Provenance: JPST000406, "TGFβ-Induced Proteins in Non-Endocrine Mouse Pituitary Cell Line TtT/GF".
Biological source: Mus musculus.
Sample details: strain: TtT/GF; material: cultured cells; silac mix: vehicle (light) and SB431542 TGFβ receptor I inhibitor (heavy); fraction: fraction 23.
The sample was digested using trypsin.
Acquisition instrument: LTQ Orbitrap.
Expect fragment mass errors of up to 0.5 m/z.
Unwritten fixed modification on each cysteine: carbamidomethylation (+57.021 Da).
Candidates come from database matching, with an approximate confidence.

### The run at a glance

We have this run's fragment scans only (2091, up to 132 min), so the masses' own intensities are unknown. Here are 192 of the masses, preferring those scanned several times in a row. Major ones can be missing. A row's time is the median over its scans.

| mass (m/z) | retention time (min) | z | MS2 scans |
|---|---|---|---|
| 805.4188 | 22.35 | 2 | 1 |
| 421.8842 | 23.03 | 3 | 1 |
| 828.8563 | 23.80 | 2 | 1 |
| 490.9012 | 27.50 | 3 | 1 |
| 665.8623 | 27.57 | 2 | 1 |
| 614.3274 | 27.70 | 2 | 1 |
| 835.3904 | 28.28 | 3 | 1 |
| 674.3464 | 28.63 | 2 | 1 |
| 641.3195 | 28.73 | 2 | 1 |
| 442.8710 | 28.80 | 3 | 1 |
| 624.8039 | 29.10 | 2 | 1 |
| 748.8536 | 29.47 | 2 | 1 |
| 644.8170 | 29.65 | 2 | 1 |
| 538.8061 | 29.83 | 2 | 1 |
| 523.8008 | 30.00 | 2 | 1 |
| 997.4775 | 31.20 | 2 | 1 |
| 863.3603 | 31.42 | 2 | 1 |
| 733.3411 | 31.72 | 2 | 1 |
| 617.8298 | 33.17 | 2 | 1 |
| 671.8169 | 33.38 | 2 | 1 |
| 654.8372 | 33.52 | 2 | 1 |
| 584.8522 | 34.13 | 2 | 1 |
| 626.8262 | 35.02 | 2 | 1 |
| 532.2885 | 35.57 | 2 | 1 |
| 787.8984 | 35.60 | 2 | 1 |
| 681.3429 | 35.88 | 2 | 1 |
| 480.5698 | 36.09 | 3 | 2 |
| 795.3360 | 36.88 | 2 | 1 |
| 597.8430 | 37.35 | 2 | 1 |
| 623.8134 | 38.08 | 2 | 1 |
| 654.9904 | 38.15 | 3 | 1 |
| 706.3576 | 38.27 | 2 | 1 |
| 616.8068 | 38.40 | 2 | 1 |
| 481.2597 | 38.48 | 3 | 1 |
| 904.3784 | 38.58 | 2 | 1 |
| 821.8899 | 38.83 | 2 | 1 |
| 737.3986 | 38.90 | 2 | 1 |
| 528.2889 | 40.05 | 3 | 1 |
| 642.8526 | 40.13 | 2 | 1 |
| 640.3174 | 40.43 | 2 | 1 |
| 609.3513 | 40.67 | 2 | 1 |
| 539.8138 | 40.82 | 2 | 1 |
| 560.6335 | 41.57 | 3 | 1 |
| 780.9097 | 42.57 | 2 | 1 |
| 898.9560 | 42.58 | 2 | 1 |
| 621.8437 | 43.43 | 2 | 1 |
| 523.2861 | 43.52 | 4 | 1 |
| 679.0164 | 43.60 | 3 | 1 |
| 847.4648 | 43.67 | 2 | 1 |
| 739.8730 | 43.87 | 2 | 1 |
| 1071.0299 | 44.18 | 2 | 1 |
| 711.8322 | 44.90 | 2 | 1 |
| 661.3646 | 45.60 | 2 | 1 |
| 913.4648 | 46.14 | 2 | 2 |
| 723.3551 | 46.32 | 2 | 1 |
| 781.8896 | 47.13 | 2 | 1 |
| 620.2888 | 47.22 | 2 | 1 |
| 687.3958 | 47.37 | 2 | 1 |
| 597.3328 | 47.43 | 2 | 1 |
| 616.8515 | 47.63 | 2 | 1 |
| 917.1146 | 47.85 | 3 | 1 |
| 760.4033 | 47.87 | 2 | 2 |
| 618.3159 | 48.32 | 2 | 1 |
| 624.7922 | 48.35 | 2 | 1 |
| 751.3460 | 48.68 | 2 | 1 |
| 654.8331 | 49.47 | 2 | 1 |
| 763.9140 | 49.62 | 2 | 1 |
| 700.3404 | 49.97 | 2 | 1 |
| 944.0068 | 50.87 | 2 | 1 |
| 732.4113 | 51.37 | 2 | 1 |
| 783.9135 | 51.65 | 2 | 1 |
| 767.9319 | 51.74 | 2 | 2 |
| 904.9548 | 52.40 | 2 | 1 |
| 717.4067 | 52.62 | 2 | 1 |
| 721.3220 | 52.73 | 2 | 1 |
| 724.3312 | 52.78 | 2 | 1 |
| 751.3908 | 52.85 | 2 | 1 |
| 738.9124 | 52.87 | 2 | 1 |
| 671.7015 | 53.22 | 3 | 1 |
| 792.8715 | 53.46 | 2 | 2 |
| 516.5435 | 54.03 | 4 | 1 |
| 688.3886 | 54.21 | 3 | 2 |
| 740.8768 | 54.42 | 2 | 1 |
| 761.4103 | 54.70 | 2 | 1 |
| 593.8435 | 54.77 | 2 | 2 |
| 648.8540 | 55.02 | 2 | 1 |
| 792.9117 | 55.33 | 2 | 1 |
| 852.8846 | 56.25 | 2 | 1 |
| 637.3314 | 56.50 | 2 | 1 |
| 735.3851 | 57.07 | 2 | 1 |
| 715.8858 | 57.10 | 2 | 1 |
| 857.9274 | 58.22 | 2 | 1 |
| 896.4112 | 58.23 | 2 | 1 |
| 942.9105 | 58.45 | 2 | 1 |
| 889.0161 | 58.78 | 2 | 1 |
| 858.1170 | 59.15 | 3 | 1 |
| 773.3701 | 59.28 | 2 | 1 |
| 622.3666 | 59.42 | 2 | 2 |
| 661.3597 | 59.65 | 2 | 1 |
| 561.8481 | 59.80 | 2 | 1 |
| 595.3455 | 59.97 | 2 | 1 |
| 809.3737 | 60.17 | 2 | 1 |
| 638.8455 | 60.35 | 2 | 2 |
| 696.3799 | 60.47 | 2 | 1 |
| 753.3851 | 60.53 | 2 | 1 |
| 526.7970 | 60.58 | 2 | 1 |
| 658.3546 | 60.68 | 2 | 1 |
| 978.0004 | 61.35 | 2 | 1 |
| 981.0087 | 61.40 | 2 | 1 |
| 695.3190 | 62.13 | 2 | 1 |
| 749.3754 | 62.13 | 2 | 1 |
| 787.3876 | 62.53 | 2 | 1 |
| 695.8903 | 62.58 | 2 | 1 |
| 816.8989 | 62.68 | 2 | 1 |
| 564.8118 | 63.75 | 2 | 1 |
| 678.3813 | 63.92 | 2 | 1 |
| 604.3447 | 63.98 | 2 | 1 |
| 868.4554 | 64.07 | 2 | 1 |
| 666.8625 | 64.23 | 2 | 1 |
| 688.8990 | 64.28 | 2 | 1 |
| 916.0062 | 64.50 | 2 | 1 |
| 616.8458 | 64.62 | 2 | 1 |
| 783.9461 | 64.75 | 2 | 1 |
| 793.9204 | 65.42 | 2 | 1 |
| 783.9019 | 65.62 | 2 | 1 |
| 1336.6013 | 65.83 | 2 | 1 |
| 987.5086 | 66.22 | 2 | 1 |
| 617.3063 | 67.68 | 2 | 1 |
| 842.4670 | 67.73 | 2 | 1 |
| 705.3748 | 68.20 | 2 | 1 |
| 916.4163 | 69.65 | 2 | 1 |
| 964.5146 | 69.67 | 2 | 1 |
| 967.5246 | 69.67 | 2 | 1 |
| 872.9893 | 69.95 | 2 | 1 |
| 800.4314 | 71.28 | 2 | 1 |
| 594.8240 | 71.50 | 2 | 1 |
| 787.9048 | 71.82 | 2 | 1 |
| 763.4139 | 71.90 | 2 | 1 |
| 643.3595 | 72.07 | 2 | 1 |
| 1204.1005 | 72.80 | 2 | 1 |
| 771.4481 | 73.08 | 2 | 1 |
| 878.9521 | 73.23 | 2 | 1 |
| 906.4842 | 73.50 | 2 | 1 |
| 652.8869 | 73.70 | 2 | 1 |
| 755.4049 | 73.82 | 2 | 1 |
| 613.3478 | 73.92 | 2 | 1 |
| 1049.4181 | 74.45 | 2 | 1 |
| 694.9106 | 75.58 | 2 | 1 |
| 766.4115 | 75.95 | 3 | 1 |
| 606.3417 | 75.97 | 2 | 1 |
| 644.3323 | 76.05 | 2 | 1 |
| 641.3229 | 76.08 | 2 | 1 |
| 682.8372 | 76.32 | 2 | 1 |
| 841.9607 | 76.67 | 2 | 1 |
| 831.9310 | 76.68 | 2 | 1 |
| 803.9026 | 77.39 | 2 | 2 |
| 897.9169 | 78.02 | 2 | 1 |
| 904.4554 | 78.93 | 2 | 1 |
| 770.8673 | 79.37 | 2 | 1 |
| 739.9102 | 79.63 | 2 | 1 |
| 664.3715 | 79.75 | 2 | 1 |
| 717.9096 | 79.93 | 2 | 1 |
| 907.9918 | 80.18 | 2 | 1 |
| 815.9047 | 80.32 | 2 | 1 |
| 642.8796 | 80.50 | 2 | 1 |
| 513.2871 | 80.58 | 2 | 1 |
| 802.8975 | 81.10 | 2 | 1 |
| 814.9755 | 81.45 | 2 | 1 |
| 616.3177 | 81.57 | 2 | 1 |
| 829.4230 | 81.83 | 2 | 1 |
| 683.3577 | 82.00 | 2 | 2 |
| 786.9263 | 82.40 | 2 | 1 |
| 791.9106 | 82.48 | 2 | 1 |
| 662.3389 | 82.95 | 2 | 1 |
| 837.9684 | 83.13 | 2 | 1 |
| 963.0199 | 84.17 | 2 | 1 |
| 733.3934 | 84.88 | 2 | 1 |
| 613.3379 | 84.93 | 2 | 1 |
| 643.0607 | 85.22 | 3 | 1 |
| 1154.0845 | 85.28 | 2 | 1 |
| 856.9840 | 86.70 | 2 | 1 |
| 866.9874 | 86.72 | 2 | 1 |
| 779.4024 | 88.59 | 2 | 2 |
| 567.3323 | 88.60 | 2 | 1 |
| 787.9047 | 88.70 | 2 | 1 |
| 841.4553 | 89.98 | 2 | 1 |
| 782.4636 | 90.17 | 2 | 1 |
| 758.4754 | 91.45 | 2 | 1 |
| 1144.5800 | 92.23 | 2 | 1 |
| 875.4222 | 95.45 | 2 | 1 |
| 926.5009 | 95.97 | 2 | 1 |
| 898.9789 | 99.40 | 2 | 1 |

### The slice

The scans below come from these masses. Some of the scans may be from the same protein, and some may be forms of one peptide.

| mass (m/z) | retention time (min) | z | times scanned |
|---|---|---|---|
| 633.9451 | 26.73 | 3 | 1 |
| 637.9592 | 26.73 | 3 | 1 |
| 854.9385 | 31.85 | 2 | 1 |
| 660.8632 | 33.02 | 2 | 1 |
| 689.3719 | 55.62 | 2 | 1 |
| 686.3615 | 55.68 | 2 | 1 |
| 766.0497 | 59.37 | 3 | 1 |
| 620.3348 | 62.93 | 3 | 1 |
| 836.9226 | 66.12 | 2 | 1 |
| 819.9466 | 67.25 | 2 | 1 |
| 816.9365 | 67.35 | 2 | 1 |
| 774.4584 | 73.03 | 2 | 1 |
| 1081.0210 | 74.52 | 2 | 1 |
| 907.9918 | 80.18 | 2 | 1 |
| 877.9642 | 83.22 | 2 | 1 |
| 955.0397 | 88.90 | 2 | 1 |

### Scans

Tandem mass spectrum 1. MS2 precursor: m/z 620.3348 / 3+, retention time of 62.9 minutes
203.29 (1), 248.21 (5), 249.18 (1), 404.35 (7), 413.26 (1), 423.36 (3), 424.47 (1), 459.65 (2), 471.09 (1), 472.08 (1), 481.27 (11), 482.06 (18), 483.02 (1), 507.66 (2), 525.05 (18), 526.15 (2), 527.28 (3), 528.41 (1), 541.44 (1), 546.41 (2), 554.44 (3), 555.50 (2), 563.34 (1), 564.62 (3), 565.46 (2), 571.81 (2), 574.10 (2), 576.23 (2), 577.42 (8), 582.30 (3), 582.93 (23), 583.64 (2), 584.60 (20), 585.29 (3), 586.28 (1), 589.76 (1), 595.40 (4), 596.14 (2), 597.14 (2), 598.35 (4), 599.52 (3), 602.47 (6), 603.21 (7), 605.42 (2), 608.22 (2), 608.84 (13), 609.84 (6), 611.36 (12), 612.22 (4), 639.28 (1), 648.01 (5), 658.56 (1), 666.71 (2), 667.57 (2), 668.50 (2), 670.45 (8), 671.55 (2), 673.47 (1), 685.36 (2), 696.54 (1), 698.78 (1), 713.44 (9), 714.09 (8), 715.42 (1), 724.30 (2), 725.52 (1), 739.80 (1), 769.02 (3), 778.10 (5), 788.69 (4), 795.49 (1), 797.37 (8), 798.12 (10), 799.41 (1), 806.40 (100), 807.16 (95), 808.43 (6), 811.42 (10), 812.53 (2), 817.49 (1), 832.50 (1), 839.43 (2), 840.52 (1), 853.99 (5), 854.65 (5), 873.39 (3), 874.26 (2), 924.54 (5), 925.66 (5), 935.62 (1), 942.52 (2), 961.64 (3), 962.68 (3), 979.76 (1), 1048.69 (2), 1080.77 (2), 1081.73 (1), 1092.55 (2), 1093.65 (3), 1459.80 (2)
First choice: HSEASVLTVAGLADLFTK
P(correct): 75%
Ions assigned: 248.21 y2, 605.42 y5-18, 611.36 b6, 612.22 b6 13C, 797.37 a8 or b16-18^2, 806.40 b16^2, 924.54 b9

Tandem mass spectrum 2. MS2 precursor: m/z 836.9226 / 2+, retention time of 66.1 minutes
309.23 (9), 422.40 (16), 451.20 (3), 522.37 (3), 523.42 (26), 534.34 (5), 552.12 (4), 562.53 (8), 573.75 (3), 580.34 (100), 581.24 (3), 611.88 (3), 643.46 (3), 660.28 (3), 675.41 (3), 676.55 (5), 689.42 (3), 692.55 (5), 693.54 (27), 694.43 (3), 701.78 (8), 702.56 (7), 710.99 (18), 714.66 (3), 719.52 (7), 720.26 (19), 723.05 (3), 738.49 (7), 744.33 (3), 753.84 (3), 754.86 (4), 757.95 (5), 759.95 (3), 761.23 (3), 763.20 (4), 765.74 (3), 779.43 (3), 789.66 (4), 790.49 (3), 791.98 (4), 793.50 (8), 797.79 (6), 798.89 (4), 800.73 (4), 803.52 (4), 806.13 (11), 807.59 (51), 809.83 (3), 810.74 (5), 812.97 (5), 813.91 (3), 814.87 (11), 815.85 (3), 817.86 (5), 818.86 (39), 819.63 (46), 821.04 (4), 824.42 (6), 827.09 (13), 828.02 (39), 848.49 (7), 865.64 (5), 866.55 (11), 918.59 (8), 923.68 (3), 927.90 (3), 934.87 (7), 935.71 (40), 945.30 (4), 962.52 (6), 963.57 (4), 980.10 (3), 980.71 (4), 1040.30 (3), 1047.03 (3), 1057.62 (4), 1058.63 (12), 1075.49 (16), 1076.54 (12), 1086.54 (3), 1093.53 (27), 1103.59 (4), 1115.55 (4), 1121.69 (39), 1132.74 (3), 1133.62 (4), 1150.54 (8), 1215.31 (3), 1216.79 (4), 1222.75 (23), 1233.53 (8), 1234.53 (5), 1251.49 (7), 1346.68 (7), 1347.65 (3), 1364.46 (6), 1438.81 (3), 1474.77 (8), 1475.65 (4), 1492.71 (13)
First choice: FSSETWQNLGTLQR[+6.0201]
P(correct): 99%
Ions assigned: 309.23 y2, 422.40 y3, 451.20 b4, 523.42 y4, 534.34 b5-18, 580.34 y5, 581.24 y5 13C, 693.54 y6, 694.43 y6 13C, 710.99 y12-18^2, 720.26 y12^2 or b6-18, 738.49 b6, 807.59 y7, 828.02 parent-18^2, 848.49 b7-18, 866.55 b7, 918.59 y8-17, 935.71 y8, 962.52 b8-18, 1075.49 b9-18, 1093.53 b9, 1103.59 y9-18, 1121.69 y9, 1133.62 b10-17, 1150.54 b10, 1222.75 y10, 1346.68 b12-18, 1438.81 y12, 1474.77 b13-18, 1475.65 b13-18 13C, 1492.71 b13

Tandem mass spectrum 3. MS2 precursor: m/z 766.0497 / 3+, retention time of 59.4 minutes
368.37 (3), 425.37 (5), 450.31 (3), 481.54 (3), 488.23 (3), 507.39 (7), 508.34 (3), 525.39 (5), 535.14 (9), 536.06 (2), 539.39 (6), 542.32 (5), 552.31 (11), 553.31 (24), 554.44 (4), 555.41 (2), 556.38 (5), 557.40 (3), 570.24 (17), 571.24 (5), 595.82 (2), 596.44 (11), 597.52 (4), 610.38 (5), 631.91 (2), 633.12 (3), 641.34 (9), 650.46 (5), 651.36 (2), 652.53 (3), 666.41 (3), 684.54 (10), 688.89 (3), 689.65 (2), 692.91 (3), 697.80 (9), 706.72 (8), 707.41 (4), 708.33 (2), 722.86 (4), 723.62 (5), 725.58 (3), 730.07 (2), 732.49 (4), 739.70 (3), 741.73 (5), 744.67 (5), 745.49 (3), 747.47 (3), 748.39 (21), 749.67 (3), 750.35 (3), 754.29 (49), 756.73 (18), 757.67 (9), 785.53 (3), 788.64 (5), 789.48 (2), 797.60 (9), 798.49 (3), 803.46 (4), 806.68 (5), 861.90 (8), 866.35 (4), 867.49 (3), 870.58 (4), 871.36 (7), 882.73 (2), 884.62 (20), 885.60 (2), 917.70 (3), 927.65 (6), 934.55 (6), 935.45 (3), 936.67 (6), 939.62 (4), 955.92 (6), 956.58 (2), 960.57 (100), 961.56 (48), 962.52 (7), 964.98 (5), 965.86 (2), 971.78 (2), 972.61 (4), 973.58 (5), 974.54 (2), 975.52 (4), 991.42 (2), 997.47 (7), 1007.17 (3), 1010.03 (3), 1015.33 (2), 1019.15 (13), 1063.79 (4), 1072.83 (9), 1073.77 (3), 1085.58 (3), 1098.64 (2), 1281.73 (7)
First choice: MQTDK[+6.0201]PFDQTTISLQMGTNK[+6.0201]
P(correct): 99%
Ions assigned: 368.37 y3, 425.37 y4, 556.38 y5, 610.38 b5, 641.34 b11-18^2, 684.54 y6, 797.60 y7, 798.49 y7 13C, 884.62 y8, 885.60 y8 13C, 1019.15 y18^2, 1072.83 b19^2, 1098.64 y10

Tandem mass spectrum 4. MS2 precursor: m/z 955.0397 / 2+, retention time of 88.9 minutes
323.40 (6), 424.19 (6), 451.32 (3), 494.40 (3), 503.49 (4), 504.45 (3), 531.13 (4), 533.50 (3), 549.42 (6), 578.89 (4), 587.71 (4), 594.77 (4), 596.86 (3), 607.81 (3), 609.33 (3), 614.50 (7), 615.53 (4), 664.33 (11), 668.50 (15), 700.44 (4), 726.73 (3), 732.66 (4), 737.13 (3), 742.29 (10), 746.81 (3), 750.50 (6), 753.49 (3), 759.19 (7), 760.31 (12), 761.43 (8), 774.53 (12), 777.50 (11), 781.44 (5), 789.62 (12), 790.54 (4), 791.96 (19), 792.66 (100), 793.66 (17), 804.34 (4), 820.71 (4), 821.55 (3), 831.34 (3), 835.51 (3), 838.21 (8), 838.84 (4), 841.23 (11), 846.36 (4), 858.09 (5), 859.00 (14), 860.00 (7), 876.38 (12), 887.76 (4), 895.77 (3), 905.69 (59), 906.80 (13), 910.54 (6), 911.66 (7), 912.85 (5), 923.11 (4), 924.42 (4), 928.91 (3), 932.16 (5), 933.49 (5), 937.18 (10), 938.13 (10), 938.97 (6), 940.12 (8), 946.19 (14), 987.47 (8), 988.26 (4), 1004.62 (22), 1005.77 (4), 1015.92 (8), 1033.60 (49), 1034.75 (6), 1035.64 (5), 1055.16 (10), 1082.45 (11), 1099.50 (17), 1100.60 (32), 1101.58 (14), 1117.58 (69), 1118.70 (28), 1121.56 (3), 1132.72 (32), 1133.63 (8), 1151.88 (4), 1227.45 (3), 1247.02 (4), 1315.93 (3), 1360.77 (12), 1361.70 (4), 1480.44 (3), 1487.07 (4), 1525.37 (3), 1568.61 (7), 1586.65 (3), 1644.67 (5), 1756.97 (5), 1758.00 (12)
First choice: SNLAYDIVQLPTGLTGIK[+6.0201]
P(correct): 99%
Ions assigned: 323.40 y3, 424.19 y4, 531.13 b5-18, 549.42 b5, 664.33 b6, 760.31 b7-17, 774.53 y8-18, 777.50 b7, 792.66 y8, 793.66 y8 13C, 876.38 b8, 905.69 y9, 906.80 y9 13C, 911.66 y17^2, 946.19 parent-18^2, 987.47 b9-17, 1004.62 b9, 1005.77 b9 13C, 1033.60 y10, 1034.75 y10 13C, 1099.50 b10-18, 1100.60 b10-17, 1101.58 b10-17 13C, 1117.58 b10, 1118.70 b10 13C, 1132.72 y11, 1133.63 y11 13C, 1360.77 y13, 1361.70 y13 13C, 1756.97 b17

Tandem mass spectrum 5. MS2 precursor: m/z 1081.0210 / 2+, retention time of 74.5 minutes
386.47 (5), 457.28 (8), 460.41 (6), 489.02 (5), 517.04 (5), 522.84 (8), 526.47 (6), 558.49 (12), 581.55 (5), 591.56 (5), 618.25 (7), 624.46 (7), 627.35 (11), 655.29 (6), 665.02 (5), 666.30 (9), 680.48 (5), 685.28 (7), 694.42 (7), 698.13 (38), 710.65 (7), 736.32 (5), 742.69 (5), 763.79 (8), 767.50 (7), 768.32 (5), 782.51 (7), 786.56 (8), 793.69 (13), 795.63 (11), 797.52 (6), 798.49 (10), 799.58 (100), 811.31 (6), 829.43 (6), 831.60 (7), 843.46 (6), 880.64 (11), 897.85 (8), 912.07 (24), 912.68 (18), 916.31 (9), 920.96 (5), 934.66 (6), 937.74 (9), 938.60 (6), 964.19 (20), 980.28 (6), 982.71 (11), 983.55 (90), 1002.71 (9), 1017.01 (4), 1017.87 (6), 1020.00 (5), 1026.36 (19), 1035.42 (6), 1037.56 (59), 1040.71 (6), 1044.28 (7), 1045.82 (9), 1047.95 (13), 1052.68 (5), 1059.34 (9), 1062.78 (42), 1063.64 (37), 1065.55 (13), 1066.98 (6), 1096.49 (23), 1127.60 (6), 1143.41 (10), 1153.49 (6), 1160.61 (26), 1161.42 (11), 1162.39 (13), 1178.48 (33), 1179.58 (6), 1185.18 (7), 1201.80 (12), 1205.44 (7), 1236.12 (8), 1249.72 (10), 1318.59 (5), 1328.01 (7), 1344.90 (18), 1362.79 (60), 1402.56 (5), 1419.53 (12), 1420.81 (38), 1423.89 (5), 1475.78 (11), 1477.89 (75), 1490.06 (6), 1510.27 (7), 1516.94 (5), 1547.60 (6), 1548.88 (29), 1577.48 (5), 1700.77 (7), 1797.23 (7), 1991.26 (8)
First choice: SFCSMAGPNLIAIGSSESAQK[+6.0201]
P(correct): 99%
Ions assigned: 655.29 y6, 666.30 b6-18, 782.51 y8-17, 799.58 y8, 912.68 y9, 964.19 y19^2, 983.55 y10, 1037.56 y20^2, 1065.55 b10, 1096.49 y11, 1160.61 b11-18, 1161.42 b11-18 13C, 1178.48 b11, 1179.58 b11 13C, 1249.72 b12, 1362.79 b13, 1419.53 b14, 1420.81 y14, 1477.89 y15, 1548.88 y16

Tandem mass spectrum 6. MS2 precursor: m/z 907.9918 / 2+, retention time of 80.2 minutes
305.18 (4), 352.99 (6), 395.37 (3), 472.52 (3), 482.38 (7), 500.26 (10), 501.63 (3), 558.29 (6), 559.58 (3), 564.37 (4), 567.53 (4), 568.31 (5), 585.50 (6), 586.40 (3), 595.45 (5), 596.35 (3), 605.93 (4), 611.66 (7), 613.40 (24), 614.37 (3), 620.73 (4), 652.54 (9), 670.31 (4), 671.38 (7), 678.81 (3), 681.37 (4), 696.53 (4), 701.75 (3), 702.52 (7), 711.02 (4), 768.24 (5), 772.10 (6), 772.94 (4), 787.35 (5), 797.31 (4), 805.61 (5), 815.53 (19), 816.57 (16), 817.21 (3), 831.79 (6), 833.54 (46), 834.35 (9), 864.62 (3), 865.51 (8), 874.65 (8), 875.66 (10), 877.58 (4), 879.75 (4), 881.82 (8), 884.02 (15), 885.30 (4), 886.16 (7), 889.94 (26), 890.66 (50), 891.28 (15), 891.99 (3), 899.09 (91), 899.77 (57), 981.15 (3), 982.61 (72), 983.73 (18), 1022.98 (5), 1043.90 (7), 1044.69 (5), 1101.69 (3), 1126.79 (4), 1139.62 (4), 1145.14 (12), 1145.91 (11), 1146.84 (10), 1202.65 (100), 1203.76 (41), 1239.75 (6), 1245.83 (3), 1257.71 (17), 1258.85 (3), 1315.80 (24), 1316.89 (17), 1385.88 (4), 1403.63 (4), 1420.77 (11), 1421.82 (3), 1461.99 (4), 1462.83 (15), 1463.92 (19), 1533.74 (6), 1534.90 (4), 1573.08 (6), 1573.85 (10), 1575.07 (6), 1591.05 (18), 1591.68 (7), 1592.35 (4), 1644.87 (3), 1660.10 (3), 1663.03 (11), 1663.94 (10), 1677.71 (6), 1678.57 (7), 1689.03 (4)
First choice: HSQFIGYPITLYLEK[+6.0201]
P(correct): 99%
Ions assigned: 395.37 y3, 482.38 b4-18, 500.26 b4, 558.29 y4, 595.45 b5-18, 613.40 b5, 614.37 b5 13C, 670.31 b6, 671.38 y5, 815.53 b7-18, 833.54 b7, 834.35 b7 13C, 899.09 parent-18^2, 982.61 y8, 983.73 y8 13C, 1202.65 y10, 1203.76 y10 13C, 1239.75 b11-18, 1257.71 b11, 1258.85 b11 13C, 1315.80 y11, 1316.89 y11 13C, 1420.77 b12, 1421.82 b12 13C, 1462.83 y12, 1533.74 b13, 1534.90 b13 13C, 1573.85 y13-17, 1591.05 y13, 1644.87 b14-18, 1663.03 b14, 1663.94 b14 13C

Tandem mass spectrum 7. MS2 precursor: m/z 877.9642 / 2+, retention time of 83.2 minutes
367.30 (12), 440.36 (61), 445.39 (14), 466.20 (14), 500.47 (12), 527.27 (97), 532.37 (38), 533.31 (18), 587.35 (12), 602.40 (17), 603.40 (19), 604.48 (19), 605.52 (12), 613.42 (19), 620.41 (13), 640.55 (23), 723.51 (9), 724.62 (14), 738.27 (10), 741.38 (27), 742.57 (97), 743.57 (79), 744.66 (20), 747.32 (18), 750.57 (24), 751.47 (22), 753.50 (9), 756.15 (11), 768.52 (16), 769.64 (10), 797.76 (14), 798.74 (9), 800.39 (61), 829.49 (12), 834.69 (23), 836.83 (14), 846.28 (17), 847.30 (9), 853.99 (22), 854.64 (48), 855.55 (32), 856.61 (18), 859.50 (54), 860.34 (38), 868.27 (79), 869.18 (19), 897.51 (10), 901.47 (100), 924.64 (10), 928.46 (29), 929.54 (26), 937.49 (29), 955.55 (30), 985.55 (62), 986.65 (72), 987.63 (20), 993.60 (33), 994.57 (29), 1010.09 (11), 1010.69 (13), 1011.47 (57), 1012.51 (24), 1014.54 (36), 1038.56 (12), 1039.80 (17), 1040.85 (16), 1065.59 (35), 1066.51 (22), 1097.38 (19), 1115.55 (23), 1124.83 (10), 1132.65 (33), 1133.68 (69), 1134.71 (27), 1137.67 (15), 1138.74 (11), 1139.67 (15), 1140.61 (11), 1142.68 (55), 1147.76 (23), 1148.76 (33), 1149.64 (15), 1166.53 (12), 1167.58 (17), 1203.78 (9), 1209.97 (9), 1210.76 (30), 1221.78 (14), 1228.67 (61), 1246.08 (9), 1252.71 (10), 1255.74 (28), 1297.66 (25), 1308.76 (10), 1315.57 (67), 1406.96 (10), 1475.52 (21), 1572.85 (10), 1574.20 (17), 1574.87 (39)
First choice: ISDALLQLTCISCVR[+6.0201]
P(correct): 99%
Ions assigned: 440.36 y3, 527.27 y4, 613.42 b6, 723.51 b7-18, 741.38 b7, 800.39 y6, 854.64 b8, 855.55 b8 13C, 901.47 y7, 937.49 b9-18, 955.55 b9, 1014.54 y8, 1115.55 b10, 1142.68 y9, 1210.76 b11-18, 1228.67 b11, 1255.74 y10, 1297.66 b12-18, 1574.87 b14

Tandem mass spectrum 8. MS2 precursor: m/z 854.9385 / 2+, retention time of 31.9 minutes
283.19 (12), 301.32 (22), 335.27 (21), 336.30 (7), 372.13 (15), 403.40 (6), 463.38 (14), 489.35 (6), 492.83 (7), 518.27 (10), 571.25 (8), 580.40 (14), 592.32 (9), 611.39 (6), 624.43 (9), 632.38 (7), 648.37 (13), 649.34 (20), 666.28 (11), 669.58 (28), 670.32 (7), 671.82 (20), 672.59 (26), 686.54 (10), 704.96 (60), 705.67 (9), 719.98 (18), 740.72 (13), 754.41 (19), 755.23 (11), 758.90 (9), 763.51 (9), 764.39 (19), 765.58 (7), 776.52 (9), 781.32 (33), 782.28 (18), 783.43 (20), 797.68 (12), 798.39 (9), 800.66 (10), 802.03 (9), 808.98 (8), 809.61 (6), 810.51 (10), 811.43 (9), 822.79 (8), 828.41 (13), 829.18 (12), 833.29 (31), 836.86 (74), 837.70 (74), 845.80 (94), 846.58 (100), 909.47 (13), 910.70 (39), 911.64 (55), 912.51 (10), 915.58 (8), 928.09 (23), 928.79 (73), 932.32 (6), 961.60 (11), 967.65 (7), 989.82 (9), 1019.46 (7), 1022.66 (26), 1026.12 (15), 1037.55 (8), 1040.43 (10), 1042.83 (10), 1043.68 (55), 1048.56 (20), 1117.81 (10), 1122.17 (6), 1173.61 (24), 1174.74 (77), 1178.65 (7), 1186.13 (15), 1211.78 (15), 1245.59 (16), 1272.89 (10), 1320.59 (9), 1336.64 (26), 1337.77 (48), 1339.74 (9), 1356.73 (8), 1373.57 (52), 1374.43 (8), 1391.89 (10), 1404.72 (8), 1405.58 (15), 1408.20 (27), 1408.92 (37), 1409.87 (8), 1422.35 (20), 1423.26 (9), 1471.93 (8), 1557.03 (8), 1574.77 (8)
First choice: NSVAYMDQQTGNLK[+6.0201]K[+6.0201]
P(correct): 99%
Ions assigned: 283.19 b3-18, 301.32 b3, 372.13 b4, 518.27 b5-17, 571.25 y5, 648.37 b6-18, 649.34 b6-17, 666.28 b6, 669.58 y11^2, 672.59 y6, 704.96 y12^2, 763.51 b7-18, 764.39 b7-17, 765.58 b7-17 13C, 781.32 b7, 782.28 b7 13C, 800.66 y7, 845.80 parent-18^2, 909.47 b8, 928.79 y8, 1019.46 b9-18, 1037.55 b9, 1043.68 y9, 1174.74 y10, 1178.65 b11-17, 1337.77 y11, 1404.72 b13-18, 1408.92 y12, 1409.87 y12 13C, 1557.03 b14

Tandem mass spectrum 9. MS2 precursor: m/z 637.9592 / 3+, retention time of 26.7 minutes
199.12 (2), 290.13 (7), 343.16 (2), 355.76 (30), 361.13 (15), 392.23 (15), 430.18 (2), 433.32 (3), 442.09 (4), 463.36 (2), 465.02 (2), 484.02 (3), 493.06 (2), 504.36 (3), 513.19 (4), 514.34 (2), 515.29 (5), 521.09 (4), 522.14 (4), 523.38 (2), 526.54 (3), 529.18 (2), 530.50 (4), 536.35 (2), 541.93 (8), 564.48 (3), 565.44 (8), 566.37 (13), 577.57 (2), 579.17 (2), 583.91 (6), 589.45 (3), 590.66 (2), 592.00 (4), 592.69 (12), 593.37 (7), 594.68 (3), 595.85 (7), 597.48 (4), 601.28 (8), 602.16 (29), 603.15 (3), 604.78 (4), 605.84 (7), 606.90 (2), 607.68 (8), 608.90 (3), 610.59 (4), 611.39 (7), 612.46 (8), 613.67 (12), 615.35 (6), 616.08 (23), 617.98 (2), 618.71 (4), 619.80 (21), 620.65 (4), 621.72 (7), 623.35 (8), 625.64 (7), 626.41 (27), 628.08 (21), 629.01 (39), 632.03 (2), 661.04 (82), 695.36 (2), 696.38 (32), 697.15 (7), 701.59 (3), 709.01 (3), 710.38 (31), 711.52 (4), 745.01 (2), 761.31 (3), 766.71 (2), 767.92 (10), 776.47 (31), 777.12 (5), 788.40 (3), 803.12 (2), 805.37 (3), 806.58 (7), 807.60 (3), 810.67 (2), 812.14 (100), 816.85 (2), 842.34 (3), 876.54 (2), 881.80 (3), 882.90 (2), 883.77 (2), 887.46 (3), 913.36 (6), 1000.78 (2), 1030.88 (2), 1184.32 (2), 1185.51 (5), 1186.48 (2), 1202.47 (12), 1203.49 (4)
First choice: CEACAPGHFGDPSK[+6.0201]PGGR[+6.0201]
P(correct): 99%
Ions assigned: 290.13 b2, 343.16 b3-18, 355.76 y7^2, 361.13 b3, 392.23 y4, 515.29 y10^2, 521.09 b4, 583.91 y11^2, 592.69 b11-18^2, 602.16 b11^2, 612.46 y12^2, 661.04 y13^2, 696.38 y14^2, 710.38 y7, 711.52 y7 13C, 776.47 y15^2, 812.14 y16^2, 876.54 y17^2, 1202.47 b11, 1203.49 b11 13C

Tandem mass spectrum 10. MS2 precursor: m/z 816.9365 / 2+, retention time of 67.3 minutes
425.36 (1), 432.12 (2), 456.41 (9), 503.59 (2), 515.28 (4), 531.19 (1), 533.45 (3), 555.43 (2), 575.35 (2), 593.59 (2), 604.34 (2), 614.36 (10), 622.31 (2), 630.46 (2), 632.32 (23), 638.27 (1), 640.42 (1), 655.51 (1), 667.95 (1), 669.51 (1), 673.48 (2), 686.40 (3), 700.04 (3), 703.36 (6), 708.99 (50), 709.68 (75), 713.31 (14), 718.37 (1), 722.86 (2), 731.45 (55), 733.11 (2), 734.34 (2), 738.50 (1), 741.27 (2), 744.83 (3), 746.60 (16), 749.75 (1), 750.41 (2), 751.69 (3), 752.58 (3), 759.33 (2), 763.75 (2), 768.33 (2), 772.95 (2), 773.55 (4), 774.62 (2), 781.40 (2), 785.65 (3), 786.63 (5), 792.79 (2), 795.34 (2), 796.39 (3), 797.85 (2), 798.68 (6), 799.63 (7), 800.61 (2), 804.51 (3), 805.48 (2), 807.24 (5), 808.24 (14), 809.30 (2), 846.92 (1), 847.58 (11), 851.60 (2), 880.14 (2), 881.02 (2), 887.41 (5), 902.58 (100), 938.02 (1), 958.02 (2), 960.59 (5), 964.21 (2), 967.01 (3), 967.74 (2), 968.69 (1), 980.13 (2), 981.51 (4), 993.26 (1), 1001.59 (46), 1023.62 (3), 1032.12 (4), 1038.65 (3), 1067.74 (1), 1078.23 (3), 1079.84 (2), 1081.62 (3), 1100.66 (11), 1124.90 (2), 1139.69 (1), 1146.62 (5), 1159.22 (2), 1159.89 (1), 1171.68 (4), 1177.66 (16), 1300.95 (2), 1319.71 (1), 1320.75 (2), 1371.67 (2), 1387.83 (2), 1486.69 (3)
First choice: TCAEAVVPSYVPIVK
P(correct): 99%
Ions assigned: 456.41 y4, 515.28 b5-18, 533.45 b5, 555.43 y5, 614.36 b6-18, 632.32 b6, 686.40 y13^2, 703.36 a7, 713.31 b7-18, 731.45 b7, 808.24 parent-18^2, 902.58 y8, 1001.59 y9, 1100.66 y10, 1171.68 y11, 1177.66 b11, 1486.69 b14

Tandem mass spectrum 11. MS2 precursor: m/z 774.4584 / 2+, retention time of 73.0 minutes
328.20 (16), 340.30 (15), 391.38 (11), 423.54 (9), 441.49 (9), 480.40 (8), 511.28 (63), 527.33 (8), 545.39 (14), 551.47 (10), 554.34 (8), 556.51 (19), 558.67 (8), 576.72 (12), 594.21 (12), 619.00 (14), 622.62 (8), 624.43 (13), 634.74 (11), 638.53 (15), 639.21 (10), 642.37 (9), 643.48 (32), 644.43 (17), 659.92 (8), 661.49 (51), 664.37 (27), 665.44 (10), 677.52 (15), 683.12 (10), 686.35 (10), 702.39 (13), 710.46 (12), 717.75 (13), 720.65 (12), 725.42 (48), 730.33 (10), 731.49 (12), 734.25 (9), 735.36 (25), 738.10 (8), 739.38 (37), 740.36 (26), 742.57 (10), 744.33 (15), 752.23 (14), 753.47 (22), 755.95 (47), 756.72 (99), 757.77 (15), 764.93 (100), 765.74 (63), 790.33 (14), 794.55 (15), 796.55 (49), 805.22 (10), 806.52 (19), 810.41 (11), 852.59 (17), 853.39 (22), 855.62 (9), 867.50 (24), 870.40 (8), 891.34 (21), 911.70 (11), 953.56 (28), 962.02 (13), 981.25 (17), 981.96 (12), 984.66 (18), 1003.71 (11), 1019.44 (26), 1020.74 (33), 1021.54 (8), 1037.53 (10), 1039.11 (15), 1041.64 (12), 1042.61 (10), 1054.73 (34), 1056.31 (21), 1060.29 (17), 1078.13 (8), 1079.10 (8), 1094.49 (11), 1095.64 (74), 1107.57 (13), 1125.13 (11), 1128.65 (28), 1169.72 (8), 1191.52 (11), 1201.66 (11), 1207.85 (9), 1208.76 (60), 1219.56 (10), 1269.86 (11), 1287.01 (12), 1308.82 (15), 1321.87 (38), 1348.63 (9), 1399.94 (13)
First choice: LLLINNAATLGDVSK[+6.0201]
P(correct): 99%
Ions assigned: 340.30 b3, 511.28 y5, 624.43 y6, 661.49 y13^2, 664.37 b6-17, 665.44 b6-17 13C, 725.42 y7, 796.55 y8, 806.52 b8-17, 867.50 y9, 1095.64 y11, 1208.76 y12, 1308.82 b13, 1321.87 y13

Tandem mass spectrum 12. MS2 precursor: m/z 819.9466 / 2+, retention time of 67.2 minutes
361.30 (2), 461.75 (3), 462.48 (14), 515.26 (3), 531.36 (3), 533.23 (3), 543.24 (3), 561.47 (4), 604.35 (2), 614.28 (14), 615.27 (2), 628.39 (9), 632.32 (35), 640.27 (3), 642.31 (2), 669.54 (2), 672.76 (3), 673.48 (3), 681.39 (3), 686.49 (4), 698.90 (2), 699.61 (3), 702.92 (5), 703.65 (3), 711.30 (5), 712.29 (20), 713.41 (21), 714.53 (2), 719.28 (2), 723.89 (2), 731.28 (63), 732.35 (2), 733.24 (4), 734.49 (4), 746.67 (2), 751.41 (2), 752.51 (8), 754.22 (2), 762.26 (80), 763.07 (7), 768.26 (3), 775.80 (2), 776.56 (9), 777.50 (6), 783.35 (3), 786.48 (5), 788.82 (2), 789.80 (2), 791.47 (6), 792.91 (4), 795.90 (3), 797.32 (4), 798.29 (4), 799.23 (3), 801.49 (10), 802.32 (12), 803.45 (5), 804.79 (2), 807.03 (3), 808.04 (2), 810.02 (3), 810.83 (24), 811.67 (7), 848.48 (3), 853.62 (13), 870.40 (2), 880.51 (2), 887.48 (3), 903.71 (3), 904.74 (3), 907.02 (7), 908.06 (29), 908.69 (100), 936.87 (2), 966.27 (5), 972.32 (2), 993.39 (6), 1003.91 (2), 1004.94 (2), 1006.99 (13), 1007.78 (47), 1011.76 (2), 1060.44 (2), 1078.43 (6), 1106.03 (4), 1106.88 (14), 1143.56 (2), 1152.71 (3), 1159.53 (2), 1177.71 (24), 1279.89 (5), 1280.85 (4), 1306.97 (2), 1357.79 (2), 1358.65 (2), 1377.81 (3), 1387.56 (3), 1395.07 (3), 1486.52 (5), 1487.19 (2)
Relative to scan 10, the neutral mass is about 6.02 Da heavier. Shared peaks include scan 10's b5, b6 and b7. Moved by the same mass: that scan's y4 to 462.48, y5 to 561.47, y8 to 908.69, y9 to 1007.78, y10 to 1106.88.
First choice: TCAEAVVPSYVPIVK[+6.0201]
P(correct): 99%
Ions assigned: 462.48 y4, 515.26 b5-18, 533.23 b5, 561.47 y5, 604.35 a6, 614.28 b6-18, 615.27 b6-18 13C, 632.32 b6, 713.41 b7-18, 714.53 b7-18 13C, 731.28 b7, 732.35 b7 13C, 810.83 parent-18^2, 908.69 y8, 1007.78 y9, 1106.88 y10, 1177.71 b11 or y11, 1306.97 y12, 1377.81 y13

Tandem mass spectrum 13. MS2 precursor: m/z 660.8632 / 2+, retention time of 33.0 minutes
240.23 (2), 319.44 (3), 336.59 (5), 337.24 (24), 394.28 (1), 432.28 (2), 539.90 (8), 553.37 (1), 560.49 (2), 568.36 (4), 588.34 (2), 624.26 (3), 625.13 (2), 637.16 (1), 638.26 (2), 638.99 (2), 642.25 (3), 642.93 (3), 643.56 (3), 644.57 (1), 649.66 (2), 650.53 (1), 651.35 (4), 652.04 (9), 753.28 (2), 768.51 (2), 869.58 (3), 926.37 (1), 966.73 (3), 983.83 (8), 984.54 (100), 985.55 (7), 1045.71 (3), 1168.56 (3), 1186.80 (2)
First choice: IR[+6.0201]YESLTDPSK[+6.0201]
P(correct): 99%
Ions assigned: 240.23 y2, 337.24 y3, 568.36 b4, 652.04 parent-18^2, 768.51 b6, 869.58 b7, 984.54 b8, 985.55 b8 13C, 1045.71 y9, 1168.56 b10

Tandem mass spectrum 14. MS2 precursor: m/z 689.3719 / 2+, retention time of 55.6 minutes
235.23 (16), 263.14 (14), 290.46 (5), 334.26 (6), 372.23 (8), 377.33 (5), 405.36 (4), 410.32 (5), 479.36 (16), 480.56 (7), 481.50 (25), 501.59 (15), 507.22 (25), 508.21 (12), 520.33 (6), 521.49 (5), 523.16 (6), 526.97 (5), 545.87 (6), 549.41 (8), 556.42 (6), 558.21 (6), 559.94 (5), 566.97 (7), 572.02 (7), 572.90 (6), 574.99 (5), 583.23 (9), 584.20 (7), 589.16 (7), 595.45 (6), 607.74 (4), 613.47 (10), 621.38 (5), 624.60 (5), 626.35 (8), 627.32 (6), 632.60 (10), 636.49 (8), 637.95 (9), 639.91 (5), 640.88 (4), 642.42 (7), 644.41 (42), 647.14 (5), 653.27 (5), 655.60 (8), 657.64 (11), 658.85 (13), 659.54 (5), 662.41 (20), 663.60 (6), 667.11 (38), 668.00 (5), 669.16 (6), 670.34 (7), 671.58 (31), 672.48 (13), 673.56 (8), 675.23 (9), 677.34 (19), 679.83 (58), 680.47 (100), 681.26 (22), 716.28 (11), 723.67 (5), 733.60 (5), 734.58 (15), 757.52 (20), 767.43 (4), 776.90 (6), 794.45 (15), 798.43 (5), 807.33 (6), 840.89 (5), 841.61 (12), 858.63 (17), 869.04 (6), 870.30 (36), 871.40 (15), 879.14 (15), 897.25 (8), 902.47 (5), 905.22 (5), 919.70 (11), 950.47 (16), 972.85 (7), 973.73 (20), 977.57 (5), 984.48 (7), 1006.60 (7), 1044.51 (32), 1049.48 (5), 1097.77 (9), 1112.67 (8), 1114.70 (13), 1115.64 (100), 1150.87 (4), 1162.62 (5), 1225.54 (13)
First choice: YVAADTLYSQIK[+6.0201]
P(correct): 99%
Ions assigned: 235.23 a2, 263.14 b2, 334.26 b3, 405.36 b4, 481.50 y4, 520.33 b5, 621.38 b6, 626.35 y5-18, 644.41 y5, 680.47 parent-18^2, 716.28 b7-18, 734.58 b7, 757.52 y6, 841.61 y7-17, 858.63 y7, 973.73 y8, 984.48 b9, 1044.51 y9, 1112.67 b10, 1115.64 y10, 1225.54 b11

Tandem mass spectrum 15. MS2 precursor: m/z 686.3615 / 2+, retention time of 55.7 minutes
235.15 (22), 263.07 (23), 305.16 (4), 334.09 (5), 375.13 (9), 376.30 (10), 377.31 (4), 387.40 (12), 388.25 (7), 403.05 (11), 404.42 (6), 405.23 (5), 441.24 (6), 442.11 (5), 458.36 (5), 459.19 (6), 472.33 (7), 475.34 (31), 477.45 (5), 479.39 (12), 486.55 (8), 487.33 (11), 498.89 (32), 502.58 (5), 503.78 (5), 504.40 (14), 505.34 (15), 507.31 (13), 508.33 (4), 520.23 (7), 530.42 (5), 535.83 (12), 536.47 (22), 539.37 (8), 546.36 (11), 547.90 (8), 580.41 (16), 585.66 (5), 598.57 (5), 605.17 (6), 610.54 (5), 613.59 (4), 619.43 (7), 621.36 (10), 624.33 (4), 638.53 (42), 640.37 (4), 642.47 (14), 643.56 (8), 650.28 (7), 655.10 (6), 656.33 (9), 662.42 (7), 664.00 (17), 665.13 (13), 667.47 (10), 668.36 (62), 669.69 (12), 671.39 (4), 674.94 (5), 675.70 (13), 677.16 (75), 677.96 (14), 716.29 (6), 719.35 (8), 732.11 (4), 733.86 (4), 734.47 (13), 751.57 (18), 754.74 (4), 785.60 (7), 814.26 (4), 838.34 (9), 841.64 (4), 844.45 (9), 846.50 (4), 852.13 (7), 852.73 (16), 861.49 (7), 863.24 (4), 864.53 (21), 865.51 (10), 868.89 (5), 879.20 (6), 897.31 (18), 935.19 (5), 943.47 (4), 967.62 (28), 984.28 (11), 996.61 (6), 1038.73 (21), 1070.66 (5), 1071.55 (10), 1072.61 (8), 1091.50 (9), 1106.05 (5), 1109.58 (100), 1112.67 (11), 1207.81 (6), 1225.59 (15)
Compared with scan 14, the neutral mass is about 6.02 Da lighter. The peaks in common include scan 14's b2, b5, b6, b7, b10 and b11. Moved by the same mass: scan 14's y4 to 475.34, y5 to 638.53, y6 to 751.57, y7 to 852.73, y8 to 967.62.
First choice: YVAADTLYSQIK
P(correct): 99%
Ions assigned: 235.15 a2, 263.07 b2, 376.30 y6^2, 387.40 b4-18, 458.36 y4-17, 475.34 y4, 520.23 b5, 621.36 b6, 638.53 y5, 677.16 parent-18^2, 734.47 b7, 751.57 y6, 852.73 y7, 967.62 y8, 1038.73 y9, 1109.58 y10, 1112.67 b10, 1207.81 b11-18, 1225.59 b11

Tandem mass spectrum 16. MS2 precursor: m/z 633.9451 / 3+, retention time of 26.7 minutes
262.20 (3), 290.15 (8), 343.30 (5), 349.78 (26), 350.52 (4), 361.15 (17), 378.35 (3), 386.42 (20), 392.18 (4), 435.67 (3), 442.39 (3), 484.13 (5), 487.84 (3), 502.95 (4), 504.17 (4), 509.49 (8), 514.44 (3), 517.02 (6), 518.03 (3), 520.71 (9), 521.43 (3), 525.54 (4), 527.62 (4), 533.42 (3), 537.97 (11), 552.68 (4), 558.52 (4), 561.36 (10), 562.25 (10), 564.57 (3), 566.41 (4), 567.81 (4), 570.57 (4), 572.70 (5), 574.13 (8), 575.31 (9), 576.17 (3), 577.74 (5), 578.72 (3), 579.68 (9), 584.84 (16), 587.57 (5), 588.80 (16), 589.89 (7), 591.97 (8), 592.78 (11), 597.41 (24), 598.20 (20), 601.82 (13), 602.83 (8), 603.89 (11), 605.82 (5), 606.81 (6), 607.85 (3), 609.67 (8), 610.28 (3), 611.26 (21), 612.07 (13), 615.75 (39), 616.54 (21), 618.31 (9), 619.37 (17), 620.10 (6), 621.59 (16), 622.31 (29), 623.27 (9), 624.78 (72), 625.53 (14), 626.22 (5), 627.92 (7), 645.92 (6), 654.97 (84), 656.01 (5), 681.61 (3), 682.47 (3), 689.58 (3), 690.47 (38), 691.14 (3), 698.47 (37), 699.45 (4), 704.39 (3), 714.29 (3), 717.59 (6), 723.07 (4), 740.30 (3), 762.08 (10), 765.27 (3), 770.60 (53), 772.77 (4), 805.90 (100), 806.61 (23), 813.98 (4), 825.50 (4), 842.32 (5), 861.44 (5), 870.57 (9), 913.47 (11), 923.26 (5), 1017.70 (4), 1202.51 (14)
Compared with scan 9, this peptide measures about 12.04 Da lighter. The peaks in common include that scan's b2, b3, b11 and b11^2. Shifted by that mass, divided by the ion's charge: that scan's y7 to 698.47, y7^2 to 349.78, y10^2 to 509.49, y13^2 to 654.97, y14^2 to 690.47.
First choice: CEACAPGHFGDPSKPGGR
P(correct): 99%
Ions assigned: 262.20 a2, 290.15 b2, 349.78 y7^2, 361.15 b3, 386.42 y4, 509.49 y10^2, 514.44 y5, 537.97 y16^3 or b15^3, 592.78 b11-18^2, 597.41 y12-18^2, 601.82 b11^2, 654.97 y13^2, 690.47 y14^2, 698.47 y7, 699.45 y7 13C, 770.60 y15^2, 805.90 y16^2, 806.61 b15^2, 870.57 y9 or y17^2, 1017.70 y10, 1202.51 b11

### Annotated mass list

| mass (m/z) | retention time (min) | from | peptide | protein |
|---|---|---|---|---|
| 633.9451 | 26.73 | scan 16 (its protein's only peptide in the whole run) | CEACAPGHFGDPSKPGGR | Lamb2 (rests on one peptide) |
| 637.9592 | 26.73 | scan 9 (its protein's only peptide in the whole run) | CEACAPGHFGDPSK[+6.0201]PGGR[+6.0201] | Lamb2 (rests on one peptide) |
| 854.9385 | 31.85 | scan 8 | NSVAYMDQQTGNLK[+6.0201]K[+6.0201] | Col1a1 |
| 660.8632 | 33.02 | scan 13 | IR[+6.0201]YESLTDPSK[+6.0201] | Hsp90ab1 (or a close relative) |
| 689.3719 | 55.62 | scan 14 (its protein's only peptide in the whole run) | YVAADTLYSQIK[+6.0201] | Dst (rests on one peptide) |
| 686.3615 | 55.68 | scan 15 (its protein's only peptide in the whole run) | YVAADTLYSQIK | Dst (rests on one peptide) |
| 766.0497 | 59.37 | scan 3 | MQTDK[+6.0201]PFDQTTISLQMGTNK[+6.0201] | Cnn3 |
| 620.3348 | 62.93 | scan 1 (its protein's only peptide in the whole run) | HSEASVLTVAGLADLFTK (uncertain) | Shprh, if the peptide is right (rests on one peptide) |
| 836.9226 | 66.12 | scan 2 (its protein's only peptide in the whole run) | FSSETWQNLGTLQR[+6.0201] | Abhd14b (rests on one peptide) |
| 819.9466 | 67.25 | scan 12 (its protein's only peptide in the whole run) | TCAEAVVPSYVPIVK[+6.0201] | Cpox (rests on one peptide) |
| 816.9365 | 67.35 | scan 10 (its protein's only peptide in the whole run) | TCAEAVVPSYVPIVK | Cpox (rests on one peptide) |
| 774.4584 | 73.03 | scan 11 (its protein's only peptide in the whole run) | LLLINNAATLGDVSK[+6.0201] | Spr (rests on one peptide) |
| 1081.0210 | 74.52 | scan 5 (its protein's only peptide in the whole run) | SFCSMAGPNLIAIGSSESAQK[+6.0201] | Ddah1 (rests on one peptide) |
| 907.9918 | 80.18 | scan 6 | HSQFIGYPITLYLEK[+6.0201] | Hsp90ab1 |
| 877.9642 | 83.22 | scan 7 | ISDALLQLTCISCVR[+6.0201] | Inf2 |
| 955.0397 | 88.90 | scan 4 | SNLAYDIVQLPTGLTGIK[+6.0201] | Hspa4 |

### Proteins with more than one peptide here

- Scans 6 and 13: 2 peptides of Heat shock protein HSP 90-beta (Hsp90ab1, P11499). These scans cover residues 54-64 and 205-219 of its 724 residues. 1 of the peptides could also come from a close relative.